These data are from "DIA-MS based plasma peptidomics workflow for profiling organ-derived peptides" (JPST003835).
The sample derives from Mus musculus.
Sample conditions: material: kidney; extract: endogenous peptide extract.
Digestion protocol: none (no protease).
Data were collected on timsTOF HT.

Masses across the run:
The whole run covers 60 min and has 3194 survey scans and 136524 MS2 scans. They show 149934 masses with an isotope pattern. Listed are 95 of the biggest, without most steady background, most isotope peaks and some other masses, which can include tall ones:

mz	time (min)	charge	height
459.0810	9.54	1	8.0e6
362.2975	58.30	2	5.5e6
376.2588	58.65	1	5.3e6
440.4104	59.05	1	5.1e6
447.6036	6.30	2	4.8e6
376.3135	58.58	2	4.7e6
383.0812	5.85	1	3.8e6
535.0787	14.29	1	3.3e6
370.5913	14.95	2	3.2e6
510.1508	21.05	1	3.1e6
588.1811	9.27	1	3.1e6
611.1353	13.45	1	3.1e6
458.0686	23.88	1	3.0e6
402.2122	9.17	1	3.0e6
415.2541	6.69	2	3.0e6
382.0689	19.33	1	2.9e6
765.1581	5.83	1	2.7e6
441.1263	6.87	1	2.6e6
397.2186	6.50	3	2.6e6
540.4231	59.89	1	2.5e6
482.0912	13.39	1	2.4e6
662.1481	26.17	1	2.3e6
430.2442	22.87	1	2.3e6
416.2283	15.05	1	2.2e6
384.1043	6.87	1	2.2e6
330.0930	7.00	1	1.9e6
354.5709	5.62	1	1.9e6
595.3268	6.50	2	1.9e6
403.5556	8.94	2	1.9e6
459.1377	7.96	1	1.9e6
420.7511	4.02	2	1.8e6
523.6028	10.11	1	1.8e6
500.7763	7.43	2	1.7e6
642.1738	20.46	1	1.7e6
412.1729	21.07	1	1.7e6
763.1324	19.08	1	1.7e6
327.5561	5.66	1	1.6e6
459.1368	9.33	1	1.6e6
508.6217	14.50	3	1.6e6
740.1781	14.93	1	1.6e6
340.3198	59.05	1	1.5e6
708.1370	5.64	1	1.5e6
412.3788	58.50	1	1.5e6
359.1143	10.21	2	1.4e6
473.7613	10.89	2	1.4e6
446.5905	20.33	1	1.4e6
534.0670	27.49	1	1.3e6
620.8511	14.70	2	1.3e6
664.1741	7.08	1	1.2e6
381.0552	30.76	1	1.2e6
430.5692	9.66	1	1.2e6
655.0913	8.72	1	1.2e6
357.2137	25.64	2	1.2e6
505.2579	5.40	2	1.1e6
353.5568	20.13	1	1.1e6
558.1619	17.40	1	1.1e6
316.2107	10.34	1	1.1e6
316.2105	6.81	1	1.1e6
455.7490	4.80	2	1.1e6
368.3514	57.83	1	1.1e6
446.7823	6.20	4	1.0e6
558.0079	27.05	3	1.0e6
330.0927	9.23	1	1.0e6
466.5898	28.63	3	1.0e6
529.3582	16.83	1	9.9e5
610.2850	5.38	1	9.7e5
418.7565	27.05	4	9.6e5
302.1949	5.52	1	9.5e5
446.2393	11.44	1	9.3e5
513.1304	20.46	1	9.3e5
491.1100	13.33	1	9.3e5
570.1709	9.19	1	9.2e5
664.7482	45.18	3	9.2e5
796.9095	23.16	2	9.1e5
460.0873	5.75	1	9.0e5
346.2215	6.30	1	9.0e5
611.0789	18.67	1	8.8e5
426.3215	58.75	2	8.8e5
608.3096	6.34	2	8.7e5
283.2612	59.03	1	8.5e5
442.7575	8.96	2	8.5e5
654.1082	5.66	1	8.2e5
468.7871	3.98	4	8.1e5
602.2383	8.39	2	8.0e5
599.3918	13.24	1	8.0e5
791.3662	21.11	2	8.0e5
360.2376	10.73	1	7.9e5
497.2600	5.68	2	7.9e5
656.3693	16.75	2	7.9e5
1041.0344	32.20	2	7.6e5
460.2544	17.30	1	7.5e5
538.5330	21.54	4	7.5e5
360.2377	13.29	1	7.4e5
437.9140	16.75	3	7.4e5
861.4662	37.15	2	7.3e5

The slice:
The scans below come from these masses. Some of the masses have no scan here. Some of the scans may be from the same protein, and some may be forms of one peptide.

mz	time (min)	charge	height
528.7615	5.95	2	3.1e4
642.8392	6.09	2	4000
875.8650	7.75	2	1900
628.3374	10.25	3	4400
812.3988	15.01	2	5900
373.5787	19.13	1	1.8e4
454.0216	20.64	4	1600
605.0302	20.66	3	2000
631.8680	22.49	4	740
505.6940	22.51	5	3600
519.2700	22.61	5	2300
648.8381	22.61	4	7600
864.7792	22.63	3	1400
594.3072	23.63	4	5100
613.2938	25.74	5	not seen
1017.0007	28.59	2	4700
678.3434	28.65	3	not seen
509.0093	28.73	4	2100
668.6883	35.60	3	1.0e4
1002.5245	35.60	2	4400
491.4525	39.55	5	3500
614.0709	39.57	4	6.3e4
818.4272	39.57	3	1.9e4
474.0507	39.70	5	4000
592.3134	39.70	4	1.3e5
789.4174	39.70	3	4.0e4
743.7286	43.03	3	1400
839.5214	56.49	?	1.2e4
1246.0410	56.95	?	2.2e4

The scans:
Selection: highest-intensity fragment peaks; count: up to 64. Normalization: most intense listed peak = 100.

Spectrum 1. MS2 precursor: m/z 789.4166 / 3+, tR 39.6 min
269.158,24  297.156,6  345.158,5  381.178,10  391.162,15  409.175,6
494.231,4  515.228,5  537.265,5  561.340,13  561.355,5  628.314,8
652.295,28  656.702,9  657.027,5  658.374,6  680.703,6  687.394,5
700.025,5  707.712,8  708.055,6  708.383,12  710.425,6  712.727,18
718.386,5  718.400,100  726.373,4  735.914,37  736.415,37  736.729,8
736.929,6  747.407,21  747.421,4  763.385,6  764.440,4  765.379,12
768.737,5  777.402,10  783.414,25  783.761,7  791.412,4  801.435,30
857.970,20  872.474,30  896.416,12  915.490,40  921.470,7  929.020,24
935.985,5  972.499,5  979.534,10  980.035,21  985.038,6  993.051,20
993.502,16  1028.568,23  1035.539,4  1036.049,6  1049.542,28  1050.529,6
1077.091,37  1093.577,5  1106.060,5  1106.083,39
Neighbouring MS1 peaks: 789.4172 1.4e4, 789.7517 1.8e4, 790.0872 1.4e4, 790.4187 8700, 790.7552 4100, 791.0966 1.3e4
Matched peaks: y2 +LH = 269.158, y7 = 710.425, y11^2 = 561.340, y13^2 +HD = 687.394, y14^2 +P = 735.914, y15^2 +M = 801.435, y16^2 +L = 857.970, y17^2 +D = 915.490, y18^2 +K = 979.534, y19^3 +Y = 707.712, y20^3 +S = 736.729, b4 = 409.175, b5 +K = 537.265, b6 +D = 652.295, b7 +L = 765.379, b8 +M = 896.416, b20^2 = 1049.542, b21^2 +L = 1106.083, b4-H2O = 391.162, a4 = 381.178, p-H2O^3 = 783.414, y14^2+i = 736.415, y18^2+i = 980.035
Match: GTSYKDLMPHDLARAALSGLLH
Match probability: 0.90

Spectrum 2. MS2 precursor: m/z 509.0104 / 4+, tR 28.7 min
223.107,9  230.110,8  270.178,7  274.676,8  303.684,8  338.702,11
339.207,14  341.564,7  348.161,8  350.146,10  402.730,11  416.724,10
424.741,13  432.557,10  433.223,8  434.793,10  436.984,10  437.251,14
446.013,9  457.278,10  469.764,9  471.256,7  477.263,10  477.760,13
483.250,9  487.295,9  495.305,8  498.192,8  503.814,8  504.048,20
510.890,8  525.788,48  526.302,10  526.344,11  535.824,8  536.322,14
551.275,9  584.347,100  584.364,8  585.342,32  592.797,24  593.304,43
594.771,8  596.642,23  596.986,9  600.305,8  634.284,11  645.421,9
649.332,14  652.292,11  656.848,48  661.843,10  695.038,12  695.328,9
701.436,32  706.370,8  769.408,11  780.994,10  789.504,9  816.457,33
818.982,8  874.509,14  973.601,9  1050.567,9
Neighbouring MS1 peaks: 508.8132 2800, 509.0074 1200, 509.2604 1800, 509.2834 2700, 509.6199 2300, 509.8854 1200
Matched peaks: y7 = 701.436, y8 +D = 816.457, y9^2 +H = 477.263, y10 +P = 1050.567, y10^2 = 525.788, y14^2 = 769.408, y16^3 +SY = 596.642, y18^3 +GT = 649.332
Match: SGTSYKDLMPHDLARAALS
Match probability: 0.90

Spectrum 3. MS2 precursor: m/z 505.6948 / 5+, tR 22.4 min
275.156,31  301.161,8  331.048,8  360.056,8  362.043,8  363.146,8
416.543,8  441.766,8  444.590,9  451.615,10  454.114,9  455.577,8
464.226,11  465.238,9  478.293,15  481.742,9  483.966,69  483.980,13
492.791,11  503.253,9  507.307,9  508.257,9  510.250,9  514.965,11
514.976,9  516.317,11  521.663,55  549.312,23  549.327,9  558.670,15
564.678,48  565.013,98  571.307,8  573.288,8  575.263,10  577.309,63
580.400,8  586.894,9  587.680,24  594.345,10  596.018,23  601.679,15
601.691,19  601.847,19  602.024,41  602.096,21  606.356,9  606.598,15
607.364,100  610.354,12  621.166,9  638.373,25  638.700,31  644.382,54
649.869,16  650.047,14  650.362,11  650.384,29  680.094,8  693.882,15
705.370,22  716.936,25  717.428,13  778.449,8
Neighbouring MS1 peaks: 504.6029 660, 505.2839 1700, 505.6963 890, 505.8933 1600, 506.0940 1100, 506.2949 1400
Matched peaks: y4 = 507.307, y8^2 = 492.791, y11^3 +VRI = 451.615, y12^3 +P = 483.966, y13^3 +L = 521.663, y14^3 +E = 564.678, y15^3 +Q = 607.364, y16^3 +Q = 650.047, b3 +SGR = 301.161, b4 +Y = 464.226, b5 +L = 577.309, b6 +Q = 705.370, b8^2 +QE = 481.742, y12-NH3^2 = 716.936, a5 = 549.312, y14^3+i = 565.013, y16^3+i = 650.384
Match: SGRYLQQELPVRIAHRIKGFR
Match probability: 0.99

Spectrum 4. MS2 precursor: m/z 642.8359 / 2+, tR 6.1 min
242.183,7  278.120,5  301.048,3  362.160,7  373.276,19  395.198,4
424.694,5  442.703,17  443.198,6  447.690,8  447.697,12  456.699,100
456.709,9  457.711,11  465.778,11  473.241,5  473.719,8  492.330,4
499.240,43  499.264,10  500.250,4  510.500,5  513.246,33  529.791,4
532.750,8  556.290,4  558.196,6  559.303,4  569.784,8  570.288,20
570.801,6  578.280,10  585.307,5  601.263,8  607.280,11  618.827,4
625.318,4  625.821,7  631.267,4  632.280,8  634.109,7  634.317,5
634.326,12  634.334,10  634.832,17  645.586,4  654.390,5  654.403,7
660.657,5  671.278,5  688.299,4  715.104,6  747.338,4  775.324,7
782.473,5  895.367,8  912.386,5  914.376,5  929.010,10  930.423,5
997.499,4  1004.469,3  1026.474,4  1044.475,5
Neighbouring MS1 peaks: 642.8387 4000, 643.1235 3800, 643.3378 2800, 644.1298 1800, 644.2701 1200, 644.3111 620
Matched peaks: y3 +LLK = 373.276, y6 +GSH = 654.390, y10^2 = 570.801, b6 = 631.267, b7 +G = 688.299, b8 +S = 775.324, b9 +H = 912.386, b9^2 = 456.699, b10^2 +L = 513.246, b11^2 +L = 569.784, y2-H2O = 242.183, y4-H2O = 492.330, b7-NH3 = 671.278, b9-NH3 = 895.367, b9-H2O^2 = 447.697, a8 = 747.338, p-NH3^2 = 634.326, p-NH3^2+i = 634.832
Match: SGRSQDGSHLLK
Match probability: 0.99

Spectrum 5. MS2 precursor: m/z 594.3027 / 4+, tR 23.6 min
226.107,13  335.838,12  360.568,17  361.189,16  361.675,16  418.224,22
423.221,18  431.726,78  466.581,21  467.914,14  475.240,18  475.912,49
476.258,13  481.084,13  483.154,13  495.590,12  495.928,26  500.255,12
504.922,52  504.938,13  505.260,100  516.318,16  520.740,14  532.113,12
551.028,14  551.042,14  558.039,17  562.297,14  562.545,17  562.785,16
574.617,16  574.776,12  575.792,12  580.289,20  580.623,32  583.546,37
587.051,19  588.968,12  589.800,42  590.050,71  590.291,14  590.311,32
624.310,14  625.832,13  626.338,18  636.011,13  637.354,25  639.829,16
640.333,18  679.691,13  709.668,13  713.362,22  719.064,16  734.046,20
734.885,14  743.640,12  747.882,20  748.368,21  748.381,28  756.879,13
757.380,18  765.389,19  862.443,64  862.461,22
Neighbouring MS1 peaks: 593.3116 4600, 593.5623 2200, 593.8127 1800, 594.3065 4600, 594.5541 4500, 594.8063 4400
Matched peaks: y3 +LYQ = 423.221, y6 +EGR = 765.389, y7 +P = 862.443, y7^2 = 431.726, y8^2 +S = 475.240, b10^2 = 639.829, b11^2 +F = 713.362, b11^3 = 475.912, b12^2 +S = 756.879, b12^3 = 504.922, b14^3 +PE = 580.289, y4-NH3 = 562.297, y6-NH3 = 748.368, b9-NH3^2 = 574.776, b12-H2O^2 = 747.882, p-H2O^4 = 589.800, p-NH3^4 = 590.050, b14^3+i = 580.623, b10^2+i = 640.333, b12-H2O^2+i = 748.381, b12^2+i = 757.380
Match: (ac)-SRRYDSRTTIFSPEGRLYQ
Match probability: 0.90

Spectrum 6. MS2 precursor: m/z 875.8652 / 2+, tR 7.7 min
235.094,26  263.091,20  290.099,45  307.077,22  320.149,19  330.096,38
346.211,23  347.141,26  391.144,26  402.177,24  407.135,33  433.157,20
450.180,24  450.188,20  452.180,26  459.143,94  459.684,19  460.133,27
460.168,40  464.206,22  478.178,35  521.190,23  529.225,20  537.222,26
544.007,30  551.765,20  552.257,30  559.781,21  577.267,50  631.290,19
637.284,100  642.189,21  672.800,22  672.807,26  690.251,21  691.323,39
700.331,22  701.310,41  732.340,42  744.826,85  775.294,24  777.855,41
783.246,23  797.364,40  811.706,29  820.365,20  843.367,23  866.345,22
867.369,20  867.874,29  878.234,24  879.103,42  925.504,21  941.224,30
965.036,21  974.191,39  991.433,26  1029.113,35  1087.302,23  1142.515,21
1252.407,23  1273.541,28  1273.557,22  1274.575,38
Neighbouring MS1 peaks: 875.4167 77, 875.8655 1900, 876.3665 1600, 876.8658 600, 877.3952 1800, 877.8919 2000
Matched peaks: y7 = 577.267, y9 +GG = 691.323, y16 = 1273.557, y16^2 = 637.284, y17^2 +A = 672.800, y18^2 +G = 701.310, y19^2 +S = 744.826, b2 +MM = 263.091, b4 +SG = 407.135, b5 +A = 478.178, b7 +PD = 690.251, b5-H2O = 460.168, a2 = 235.094, a5 = 450.188, internal MSGA = 347.141
Match: MMSGAPDAGGQGGGGGGGSSR
Match probability: 0.90

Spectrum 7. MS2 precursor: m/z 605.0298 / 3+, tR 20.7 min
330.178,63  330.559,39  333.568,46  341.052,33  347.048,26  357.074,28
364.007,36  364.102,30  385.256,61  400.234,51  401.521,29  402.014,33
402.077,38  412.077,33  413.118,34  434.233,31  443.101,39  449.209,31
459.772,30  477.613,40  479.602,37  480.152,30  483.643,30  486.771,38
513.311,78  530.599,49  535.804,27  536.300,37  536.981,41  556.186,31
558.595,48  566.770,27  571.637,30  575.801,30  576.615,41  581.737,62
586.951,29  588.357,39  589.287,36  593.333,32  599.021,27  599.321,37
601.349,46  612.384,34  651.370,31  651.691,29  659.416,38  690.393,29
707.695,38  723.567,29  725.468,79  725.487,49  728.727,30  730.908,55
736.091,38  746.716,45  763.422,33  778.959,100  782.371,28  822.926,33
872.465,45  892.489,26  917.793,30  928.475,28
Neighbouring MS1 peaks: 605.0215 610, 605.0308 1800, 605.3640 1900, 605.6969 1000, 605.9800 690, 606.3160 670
Matched peaks: y3 +PLR = 385.256, y4 +Q = 513.311, y5 +V = 612.384, y6 +L = 725.468, y14^2 = 778.959, b8 = 892.489, b11^2 +PVL = 601.349, b4-NH3 = 434.233, b6-H2O = 690.393, b10-H2O^2 = 535.804, b10-NH3^2 = 536.300, p-H2O^3 = 599.021
Match: QKPPKEPSPVLVQPLR
Match probability: 0.90

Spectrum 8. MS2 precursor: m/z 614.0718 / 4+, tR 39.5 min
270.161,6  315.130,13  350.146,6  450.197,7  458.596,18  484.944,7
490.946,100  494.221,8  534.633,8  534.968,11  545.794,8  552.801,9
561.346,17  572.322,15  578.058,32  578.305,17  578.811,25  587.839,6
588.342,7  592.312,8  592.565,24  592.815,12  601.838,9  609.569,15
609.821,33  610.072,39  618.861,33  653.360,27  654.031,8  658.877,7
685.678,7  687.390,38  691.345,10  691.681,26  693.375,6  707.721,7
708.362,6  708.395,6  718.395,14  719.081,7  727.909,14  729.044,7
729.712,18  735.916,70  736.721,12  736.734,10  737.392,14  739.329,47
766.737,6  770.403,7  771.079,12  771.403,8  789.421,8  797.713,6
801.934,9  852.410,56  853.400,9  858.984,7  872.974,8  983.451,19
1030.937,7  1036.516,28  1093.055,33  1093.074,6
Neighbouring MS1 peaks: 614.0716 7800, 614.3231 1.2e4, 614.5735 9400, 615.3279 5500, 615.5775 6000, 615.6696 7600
Against scan 1, this peptide measures about 87.03 Da heavier. Recurring here: that scan's y11^2, y13^2, y14^2, y19^3 and y20^3. Shifted by that mass, divided by the ion's charge: scan 1's b6 to 739.329 (b7 here), b7 to 852.410 (b8 here), b8 to 983.451 (b9 here), b20^2 to 1093.055 (b21^2 here).
Matched peaks: y11^2 = 561.346, y12^2 +D = 618.861, y13^2 +H = 687.390, y13^3 = 458.596, y14^2 +P = 735.916, y14^3 = 490.946, y15^3 +M = 534.633, y16^3 +L = 572.322, y18^3 +KD = 653.360, y19^3 +Y = 707.721, y20^3 +S = 736.721, y20^4 = 552.801, y21^3 +T = 770.403, y21^4 = 578.058, y22^3 +G = 789.421, y22^4 = 592.312, b7 = 739.329, b8 +L = 852.410, b9 +M = 983.451, b20^2 = 1036.516, b20^3 = 691.345, b21^2 +L = 1093.055, b21^3 = 729.044, b22^3 +L = 766.737, b4-H2O = 315.130, p-H2O^4 = 609.569, p-NH3^4 = 609.821, internal PHD = 350.146, y15^3+i = 534.968, y21^4+i = 578.305, p-NH3^4+i = 610.072
Match: SGTSYKDLMPHDLARAALSGLLH
Match probability: 0.99

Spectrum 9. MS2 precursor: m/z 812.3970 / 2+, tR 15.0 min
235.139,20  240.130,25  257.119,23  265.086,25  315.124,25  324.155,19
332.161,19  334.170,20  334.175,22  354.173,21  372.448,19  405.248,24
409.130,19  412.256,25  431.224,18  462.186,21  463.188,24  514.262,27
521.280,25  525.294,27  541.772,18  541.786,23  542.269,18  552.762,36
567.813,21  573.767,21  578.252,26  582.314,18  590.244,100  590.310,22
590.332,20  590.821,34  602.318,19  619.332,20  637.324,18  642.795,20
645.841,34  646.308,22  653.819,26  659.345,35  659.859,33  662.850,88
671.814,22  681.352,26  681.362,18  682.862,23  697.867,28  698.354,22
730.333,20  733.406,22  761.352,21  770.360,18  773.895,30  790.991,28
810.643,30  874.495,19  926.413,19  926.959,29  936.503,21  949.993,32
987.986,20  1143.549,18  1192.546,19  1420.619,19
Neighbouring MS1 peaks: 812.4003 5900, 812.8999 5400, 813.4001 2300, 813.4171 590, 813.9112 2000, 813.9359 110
Matched peaks: y4 = 462.186, y5 +Q = 590.244, y10^2 = 552.762, b3 +GIY = 334.175, b12^2 = 645.841, b13^2 +A = 681.352, b12-NH3^2 = 637.324
Match: GIYVSEKGTVQQADE
Match probability: 0.90

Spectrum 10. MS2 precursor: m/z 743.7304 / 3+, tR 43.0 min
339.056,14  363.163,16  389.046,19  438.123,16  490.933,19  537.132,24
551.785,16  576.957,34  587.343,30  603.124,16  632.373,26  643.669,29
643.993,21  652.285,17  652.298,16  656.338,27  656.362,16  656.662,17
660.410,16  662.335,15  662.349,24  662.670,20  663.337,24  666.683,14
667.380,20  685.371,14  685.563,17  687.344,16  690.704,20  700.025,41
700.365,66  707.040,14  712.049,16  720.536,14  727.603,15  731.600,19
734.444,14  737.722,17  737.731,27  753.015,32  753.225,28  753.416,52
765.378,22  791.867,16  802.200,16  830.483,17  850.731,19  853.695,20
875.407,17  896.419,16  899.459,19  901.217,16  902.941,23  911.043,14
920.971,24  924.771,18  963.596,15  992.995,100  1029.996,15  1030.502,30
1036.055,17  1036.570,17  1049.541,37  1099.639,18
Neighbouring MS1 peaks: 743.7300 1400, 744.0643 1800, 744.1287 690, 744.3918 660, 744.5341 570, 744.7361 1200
Relative to scan 1, this peptide measures about 137.06 Da lighter. Shared peaks include scan 1's b6, b7, b8 and b20^2. Shifted by that mass, divided by the ion's charge: scan 1's y14^2 to 667.380 (y13^2 here).
Matched peaks: y11 = 1099.639, y13^2 +PH = 667.380, y19^2 = 1036.055, b6 = 652.298, b7 +L = 765.378, b8 +M = 896.419, b17^2 = 920.971, b19^2 +SG = 992.995, b20^2 +L = 1049.541, p-H2O^3 = 737.722
Match: GTSYKDLMPHDLARAALSGLL
Match probability: 0.90

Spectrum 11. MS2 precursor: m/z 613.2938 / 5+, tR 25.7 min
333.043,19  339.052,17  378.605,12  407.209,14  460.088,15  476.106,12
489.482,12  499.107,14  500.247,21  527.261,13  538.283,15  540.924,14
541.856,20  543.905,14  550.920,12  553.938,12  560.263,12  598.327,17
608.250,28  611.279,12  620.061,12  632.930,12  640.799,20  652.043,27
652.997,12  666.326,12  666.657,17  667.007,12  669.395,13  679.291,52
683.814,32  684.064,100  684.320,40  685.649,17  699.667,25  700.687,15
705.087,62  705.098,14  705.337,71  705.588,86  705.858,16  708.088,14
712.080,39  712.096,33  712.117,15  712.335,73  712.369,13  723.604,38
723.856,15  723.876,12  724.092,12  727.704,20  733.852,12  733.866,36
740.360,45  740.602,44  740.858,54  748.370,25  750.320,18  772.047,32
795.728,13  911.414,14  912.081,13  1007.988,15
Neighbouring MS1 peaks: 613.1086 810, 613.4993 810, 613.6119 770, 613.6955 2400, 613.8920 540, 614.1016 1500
Matched peaks: none
Match: no confident match

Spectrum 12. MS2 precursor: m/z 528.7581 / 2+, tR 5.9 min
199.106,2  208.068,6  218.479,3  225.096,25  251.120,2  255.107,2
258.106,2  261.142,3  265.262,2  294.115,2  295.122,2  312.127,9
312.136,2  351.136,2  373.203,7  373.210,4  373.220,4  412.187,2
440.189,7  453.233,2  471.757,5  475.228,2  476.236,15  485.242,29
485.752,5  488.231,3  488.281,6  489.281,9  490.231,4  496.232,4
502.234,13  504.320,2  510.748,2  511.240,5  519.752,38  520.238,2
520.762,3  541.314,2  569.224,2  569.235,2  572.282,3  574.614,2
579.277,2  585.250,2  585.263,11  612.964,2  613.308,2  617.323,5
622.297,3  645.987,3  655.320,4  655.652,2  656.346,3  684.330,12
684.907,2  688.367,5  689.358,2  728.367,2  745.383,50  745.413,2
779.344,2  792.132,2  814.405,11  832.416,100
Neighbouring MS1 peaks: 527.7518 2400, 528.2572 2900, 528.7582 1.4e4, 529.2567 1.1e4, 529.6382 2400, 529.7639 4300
Matched peaks: y2 +LE = 261.142, y4 +AR = 488.281, y5 +E = 617.323, y6 +A = 688.367, y7 +G = 745.383, y7^2 = 373.203, y8 +S = 832.416, y9^2 +H = 485.242, b2 +SH = 225.096, b3 +S = 312.127, b5 +GA = 440.189, b6 +E = 569.235, y7-NH3 = 728.367, y8-H2O = 814.405, y9-H2O^2 = 476.236, b3-H2O = 294.115, b4-H2O = 351.136, b8-NH3 = 779.344, p-H2O^2 = 519.752, p-NH3^2 = 520.238, internal GAE = 258.106
Match: SHSGAEARLE
Match probability: 0.99

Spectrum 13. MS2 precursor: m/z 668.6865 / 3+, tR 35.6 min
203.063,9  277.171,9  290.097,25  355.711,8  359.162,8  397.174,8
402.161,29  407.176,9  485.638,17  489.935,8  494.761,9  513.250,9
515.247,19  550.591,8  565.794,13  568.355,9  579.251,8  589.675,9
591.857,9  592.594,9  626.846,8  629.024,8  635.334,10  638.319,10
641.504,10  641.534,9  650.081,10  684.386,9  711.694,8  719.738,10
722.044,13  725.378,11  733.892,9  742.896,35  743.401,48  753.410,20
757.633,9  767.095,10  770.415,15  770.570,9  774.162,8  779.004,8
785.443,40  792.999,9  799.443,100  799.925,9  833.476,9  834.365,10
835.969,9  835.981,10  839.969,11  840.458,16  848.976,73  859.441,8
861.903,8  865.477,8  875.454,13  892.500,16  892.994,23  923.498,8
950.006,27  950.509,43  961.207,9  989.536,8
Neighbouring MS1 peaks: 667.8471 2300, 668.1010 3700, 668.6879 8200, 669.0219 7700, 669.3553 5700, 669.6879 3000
Matched peaks: y4 = 407.176, y8 = 875.454, y16^2 = 923.498, b4 = 402.161, b5 +I = 515.247, b13^2 = 742.896, b14^2 +I = 799.443, b15^2 +V = 848.976, b16^2 +S = 892.500, b17^2 +D = 950.006, y2-H2O = 203.063, y3-H2O = 290.097, b13-H2O^2 = 733.892, b15-H2O^2 = 839.969, b15-NH3^2 = 840.458, b13^2+i = 743.401, b16^2+i = 892.994, b17^2+i = 950.509
Match: GTNEIMKELIARQIVSDS
Match probability: 0.99

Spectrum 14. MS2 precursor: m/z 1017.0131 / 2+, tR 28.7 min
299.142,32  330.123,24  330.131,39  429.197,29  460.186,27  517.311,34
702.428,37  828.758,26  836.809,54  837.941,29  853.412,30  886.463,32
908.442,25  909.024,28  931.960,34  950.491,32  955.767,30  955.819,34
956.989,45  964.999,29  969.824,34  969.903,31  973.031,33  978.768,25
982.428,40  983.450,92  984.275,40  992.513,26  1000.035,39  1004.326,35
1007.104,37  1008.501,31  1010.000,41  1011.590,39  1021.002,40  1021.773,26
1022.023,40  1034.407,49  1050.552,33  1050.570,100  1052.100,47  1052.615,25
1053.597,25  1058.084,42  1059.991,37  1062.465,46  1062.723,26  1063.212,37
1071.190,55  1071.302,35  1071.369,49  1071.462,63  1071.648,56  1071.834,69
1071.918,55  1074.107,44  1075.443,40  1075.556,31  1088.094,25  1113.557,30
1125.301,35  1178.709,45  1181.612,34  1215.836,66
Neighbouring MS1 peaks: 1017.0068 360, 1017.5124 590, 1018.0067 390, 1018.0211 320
Matched peaks: y5 = 517.311, y10 = 1050.570, y11 +M = 1181.612, b9 = 983.450, y18-NH3^2 = 964.999, p-NH3^2 = 1008.501
Match: SGTSYKDLMPHDLARAALS
Match probability: 0.60

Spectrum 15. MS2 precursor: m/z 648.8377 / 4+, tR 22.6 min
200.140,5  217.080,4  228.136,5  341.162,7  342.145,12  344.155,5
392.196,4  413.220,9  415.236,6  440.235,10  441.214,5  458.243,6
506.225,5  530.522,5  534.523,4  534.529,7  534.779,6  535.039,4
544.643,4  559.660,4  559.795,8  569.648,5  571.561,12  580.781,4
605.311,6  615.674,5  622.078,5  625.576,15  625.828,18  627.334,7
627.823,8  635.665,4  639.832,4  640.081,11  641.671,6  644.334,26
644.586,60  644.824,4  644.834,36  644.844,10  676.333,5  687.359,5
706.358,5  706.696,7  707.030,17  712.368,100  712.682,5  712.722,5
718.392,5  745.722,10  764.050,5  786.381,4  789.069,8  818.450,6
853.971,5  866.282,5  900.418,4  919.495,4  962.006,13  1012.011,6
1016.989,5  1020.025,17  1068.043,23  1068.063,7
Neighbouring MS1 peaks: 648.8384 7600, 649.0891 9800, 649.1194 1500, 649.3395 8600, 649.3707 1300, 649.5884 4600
Matched peaks: y6 = 676.333, y8 +SH = 900.418, y14^2 = 818.450, y15^2 +A = 853.971, y15^3 = 569.648, y17^2 +SE = 962.006, y17^3 = 641.671, y19^2 +PD = 1068.043, y19^3 = 712.368, y21^3 +MV = 789.069, b2 +QV = 228.136, b4 +MV = 458.243, y9-NH3^2 = 506.225, b3-H2O = 341.162, b3-NH3 = 342.145, b4-H2O = 440.235, b4-NH3 = 441.214, a2 = 200.140, p-H2O^4 = 644.334, p-NH3^4 = 644.586, internal SE = 217.080, p-NH3^4+i = 644.834
Match: QVMVPDSEALRIPKQSHRIDTDG
Match probability: 0.90

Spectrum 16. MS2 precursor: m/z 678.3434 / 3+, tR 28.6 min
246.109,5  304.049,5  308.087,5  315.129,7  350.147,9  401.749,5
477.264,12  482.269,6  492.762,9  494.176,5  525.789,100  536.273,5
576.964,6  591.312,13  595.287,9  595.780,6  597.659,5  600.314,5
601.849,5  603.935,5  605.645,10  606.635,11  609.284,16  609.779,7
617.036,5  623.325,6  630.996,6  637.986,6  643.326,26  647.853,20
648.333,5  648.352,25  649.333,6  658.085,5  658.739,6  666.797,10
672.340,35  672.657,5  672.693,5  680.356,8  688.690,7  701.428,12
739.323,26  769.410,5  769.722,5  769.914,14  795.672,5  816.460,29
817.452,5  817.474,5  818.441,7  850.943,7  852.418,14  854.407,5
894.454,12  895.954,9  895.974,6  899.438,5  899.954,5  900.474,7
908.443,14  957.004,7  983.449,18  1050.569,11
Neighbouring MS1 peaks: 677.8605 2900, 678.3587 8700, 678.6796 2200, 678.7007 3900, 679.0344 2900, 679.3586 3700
Same neutral mass as scan 2, at another charge and at about the same time. The peaks in common include that scan's y7, y8, y9^2, y10, y10^2, y14^2 and y18^3.
Matched peaks: y7 = 701.428, y8 +D = 816.460, y9^2 +H = 477.264, y10 +P = 1050.569, y10^2 = 525.789, y11^2 +M = 591.312, y12^2 +L = 647.853, y14^2 +KD = 769.410, y15^2 +Y = 850.943, y16^2 +S = 894.454, y18^3 +GT = 649.333, b3 +SGT = 246.109, b7 = 739.323, b8 +L = 852.418, b9 +M = 983.449, b11^2 +PH = 609.284, b12^2 +D = 666.797, b4-H2O = 315.129, b17-NH3^2 = 899.438, p-H2O^3 = 672.340, p-NH3^3 = 672.657, internal PHD = 350.147, y12^2+i = 648.352
Match: SGTSYKDLMPHDLARAALS
Match probability: 0.99

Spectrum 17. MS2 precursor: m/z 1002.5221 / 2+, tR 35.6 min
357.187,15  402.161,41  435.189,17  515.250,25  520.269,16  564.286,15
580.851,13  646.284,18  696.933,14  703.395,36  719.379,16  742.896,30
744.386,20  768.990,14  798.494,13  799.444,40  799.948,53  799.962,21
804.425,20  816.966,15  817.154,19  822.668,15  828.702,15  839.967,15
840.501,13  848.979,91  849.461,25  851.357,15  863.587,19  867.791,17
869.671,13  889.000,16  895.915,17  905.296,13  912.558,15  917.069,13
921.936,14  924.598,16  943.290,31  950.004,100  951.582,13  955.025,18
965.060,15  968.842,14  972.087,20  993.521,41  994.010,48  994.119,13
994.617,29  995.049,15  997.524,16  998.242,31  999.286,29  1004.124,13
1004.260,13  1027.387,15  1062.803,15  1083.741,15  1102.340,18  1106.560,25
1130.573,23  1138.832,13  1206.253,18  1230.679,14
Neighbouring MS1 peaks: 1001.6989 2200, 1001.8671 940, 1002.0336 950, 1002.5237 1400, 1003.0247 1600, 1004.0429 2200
Same neutral mass as scan 13, at another charge and at about the same time. Shared peaks include scan 13's b4, b5, b13^2, b14^2, b15^2 and b17^2.
Matched peaks: y5 = 520.269, y7 +RQ = 804.425, y11 = 1230.679, b4 = 402.161, b5 +I = 515.250, b6 +M = 646.284, b13^2 = 742.896, b14^2 +I = 799.444, b15^2 +V = 848.979, b17^2 +SD = 950.004, b15-H2O^2 = 839.967, p-H2O^2 = 993.521, p-NH3^2 = 994.010, b14^2+i = 799.948
Match: GTNEIMKELIARQIVSDS
Match probability: 0.99

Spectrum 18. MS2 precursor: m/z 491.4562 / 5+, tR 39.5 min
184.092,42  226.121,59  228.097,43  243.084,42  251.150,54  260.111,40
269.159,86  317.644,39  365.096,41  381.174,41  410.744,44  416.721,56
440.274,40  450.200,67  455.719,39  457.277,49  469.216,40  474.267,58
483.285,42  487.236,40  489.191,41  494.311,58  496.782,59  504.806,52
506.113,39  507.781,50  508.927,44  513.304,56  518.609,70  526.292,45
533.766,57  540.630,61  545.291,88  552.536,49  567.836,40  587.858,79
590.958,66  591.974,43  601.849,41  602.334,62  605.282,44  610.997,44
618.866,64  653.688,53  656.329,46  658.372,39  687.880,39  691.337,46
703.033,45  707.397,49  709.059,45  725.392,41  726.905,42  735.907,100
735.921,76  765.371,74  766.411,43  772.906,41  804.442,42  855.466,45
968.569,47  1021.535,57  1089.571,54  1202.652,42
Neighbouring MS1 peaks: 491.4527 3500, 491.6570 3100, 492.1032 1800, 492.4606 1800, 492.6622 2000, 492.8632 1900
The same neutral mass as scan 8, in a different charge state and at about the same time. Shared peaks include that scan's b20^3, y12^2 and y14^2.
Matched peaks: y2 +LH = 269.159, y5 +SGL = 526.292, y10^2 = 504.806, y12^2 +DL = 618.866, y14^2 +PH = 735.907, b20^3 = 691.337, y2-H2O = 251.150, y14-H2O^2 = 726.905, b3-H2O = 228.097
Match: SGTSYKDLMPHDLARAALSGLLH
Match probability: 0.90

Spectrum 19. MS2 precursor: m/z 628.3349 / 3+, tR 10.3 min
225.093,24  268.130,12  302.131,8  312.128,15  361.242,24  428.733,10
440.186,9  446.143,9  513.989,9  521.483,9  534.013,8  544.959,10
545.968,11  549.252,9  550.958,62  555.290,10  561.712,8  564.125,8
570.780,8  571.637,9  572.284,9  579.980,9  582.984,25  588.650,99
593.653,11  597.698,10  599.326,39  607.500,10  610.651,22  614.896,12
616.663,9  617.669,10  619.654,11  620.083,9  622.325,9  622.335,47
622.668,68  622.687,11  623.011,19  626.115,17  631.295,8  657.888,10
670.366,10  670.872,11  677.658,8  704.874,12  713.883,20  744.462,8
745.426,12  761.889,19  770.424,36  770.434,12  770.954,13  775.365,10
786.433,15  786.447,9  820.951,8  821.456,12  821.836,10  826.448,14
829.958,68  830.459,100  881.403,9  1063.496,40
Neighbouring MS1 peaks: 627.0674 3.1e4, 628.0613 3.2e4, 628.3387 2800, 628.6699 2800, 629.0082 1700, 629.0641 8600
Compared with scan 12, this peptide measures about 826.48 Da heavier. Shared peaks include that scan's b3 and b5. Shifted by that mass, divided by the ion's charge: that scan's y7^2 to 786.447 (y15^2 here).
Matched peaks: y3 +KLT = 361.242, y7 = 744.462, y12^2 = 657.888, y15^2 +GAE = 786.447, y16^2 +S = 829.958, y17^3 +H = 599.326, b3 +SHS = 312.128, b5 +GA = 440.186, b15^2 = 761.889, y16-H2O^2 = 820.951, y16-NH3^2 = 821.456, p-H2O^3 = 622.335, p-NH3^3 = 622.668, y16^2+i = 830.459
Match: SHSGAEARLETPSAKKLT
Match probability: 0.90

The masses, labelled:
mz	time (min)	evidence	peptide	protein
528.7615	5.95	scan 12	SHSGAEARLE	Acadl
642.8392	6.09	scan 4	SGRSQDGSHLLK	Bckdk
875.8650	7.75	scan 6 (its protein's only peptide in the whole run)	MMSGAPDAGGQGGGGGGGSSR	Emc10 (rests on one peptide)
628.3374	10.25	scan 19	SHSGAEARLETPSAKKLT	Acadl
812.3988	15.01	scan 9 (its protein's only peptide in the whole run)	GIYVSEKGTVQQADE	Rpl9 (rests on one peptide)
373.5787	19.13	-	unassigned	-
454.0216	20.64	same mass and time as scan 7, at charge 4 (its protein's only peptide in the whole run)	QKPPKEPSPVLVQPLR	Larp4 (rests on one peptide)
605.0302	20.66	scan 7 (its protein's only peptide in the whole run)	QKPPKEPSPVLVQPLR	Larp4 (rests on one peptide)
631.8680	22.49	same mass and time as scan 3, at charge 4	SGRYLQQELPVRIAHRIKGFR	Bckdk
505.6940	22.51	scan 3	SGRYLQQELPVRIAHRIKGFR	Bckdk
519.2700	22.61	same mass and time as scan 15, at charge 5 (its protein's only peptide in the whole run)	QVMVPDSEALRIPKQSHRIDTDG	Dnajc11 (rests on one peptide)
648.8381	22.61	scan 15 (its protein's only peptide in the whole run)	QVMVPDSEALRIPKQSHRIDTDG	Dnajc11 (rests on one peptide)
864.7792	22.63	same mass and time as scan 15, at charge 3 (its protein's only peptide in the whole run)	QVMVPDSEALRIPKQSHRIDTDG	Dnajc11 (rests on one peptide)
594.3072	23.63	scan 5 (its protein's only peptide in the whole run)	(ac)-SRRYDSRTTIFSPEGRLYQ	Psma4 (rests on one peptide)
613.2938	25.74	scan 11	unassigned	-
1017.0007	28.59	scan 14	SGTSYKDLMPHDLARAALS (uncertain)	Hadhb, if the peptide is right
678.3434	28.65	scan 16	SGTSYKDLMPHDLARAALS	Hadhb
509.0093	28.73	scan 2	SGTSYKDLMPHDLARAALS	Hadhb
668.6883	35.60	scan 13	GTNEIMKELIARQIVSDS	Acadl
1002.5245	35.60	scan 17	GTNEIMKELIARQIVSDS	Acadl
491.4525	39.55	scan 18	SGTSYKDLMPHDLARAALSGLLH	Hadhb
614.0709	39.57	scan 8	SGTSYKDLMPHDLARAALSGLLH	Hadhb
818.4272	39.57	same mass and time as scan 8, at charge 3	SGTSYKDLMPHDLARAALSGLLH	Hadhb
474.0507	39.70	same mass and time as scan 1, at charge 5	GTSYKDLMPHDLARAALSGLLH	Hadhb
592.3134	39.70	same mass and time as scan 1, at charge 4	GTSYKDLMPHDLARAALSGLLH	Hadhb
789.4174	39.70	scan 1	GTSYKDLMPHDLARAALSGLLH	Hadhb
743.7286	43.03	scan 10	GTSYKDLMPHDLARAALSGLL	Hadhb
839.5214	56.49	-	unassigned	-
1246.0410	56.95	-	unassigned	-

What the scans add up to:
- Scans 1, 2, 8, 10, 16 and 18: 4 peptides of Trifunctional enzyme subunit beta, mitochondrial (Hadhb, Q99JY0). These scans cover residues 68-90 of its 475 residues. Scan 14 may belong here too.
- Scans 3 and 4: 2 peptides of Branched-chain alpha-ketoacid dehydrogenase kinase (Bckdk, O55028). These scans cover residues 78-110 of its 412 residues.
- Scans 12, 13, 17 and 19: 3 peptides of Long-chain specific acyl-CoA dehydrogenase, mitochondrial (Acadl, P51174). These scans cover residues 28-45 and 413-430 of its 430 residues.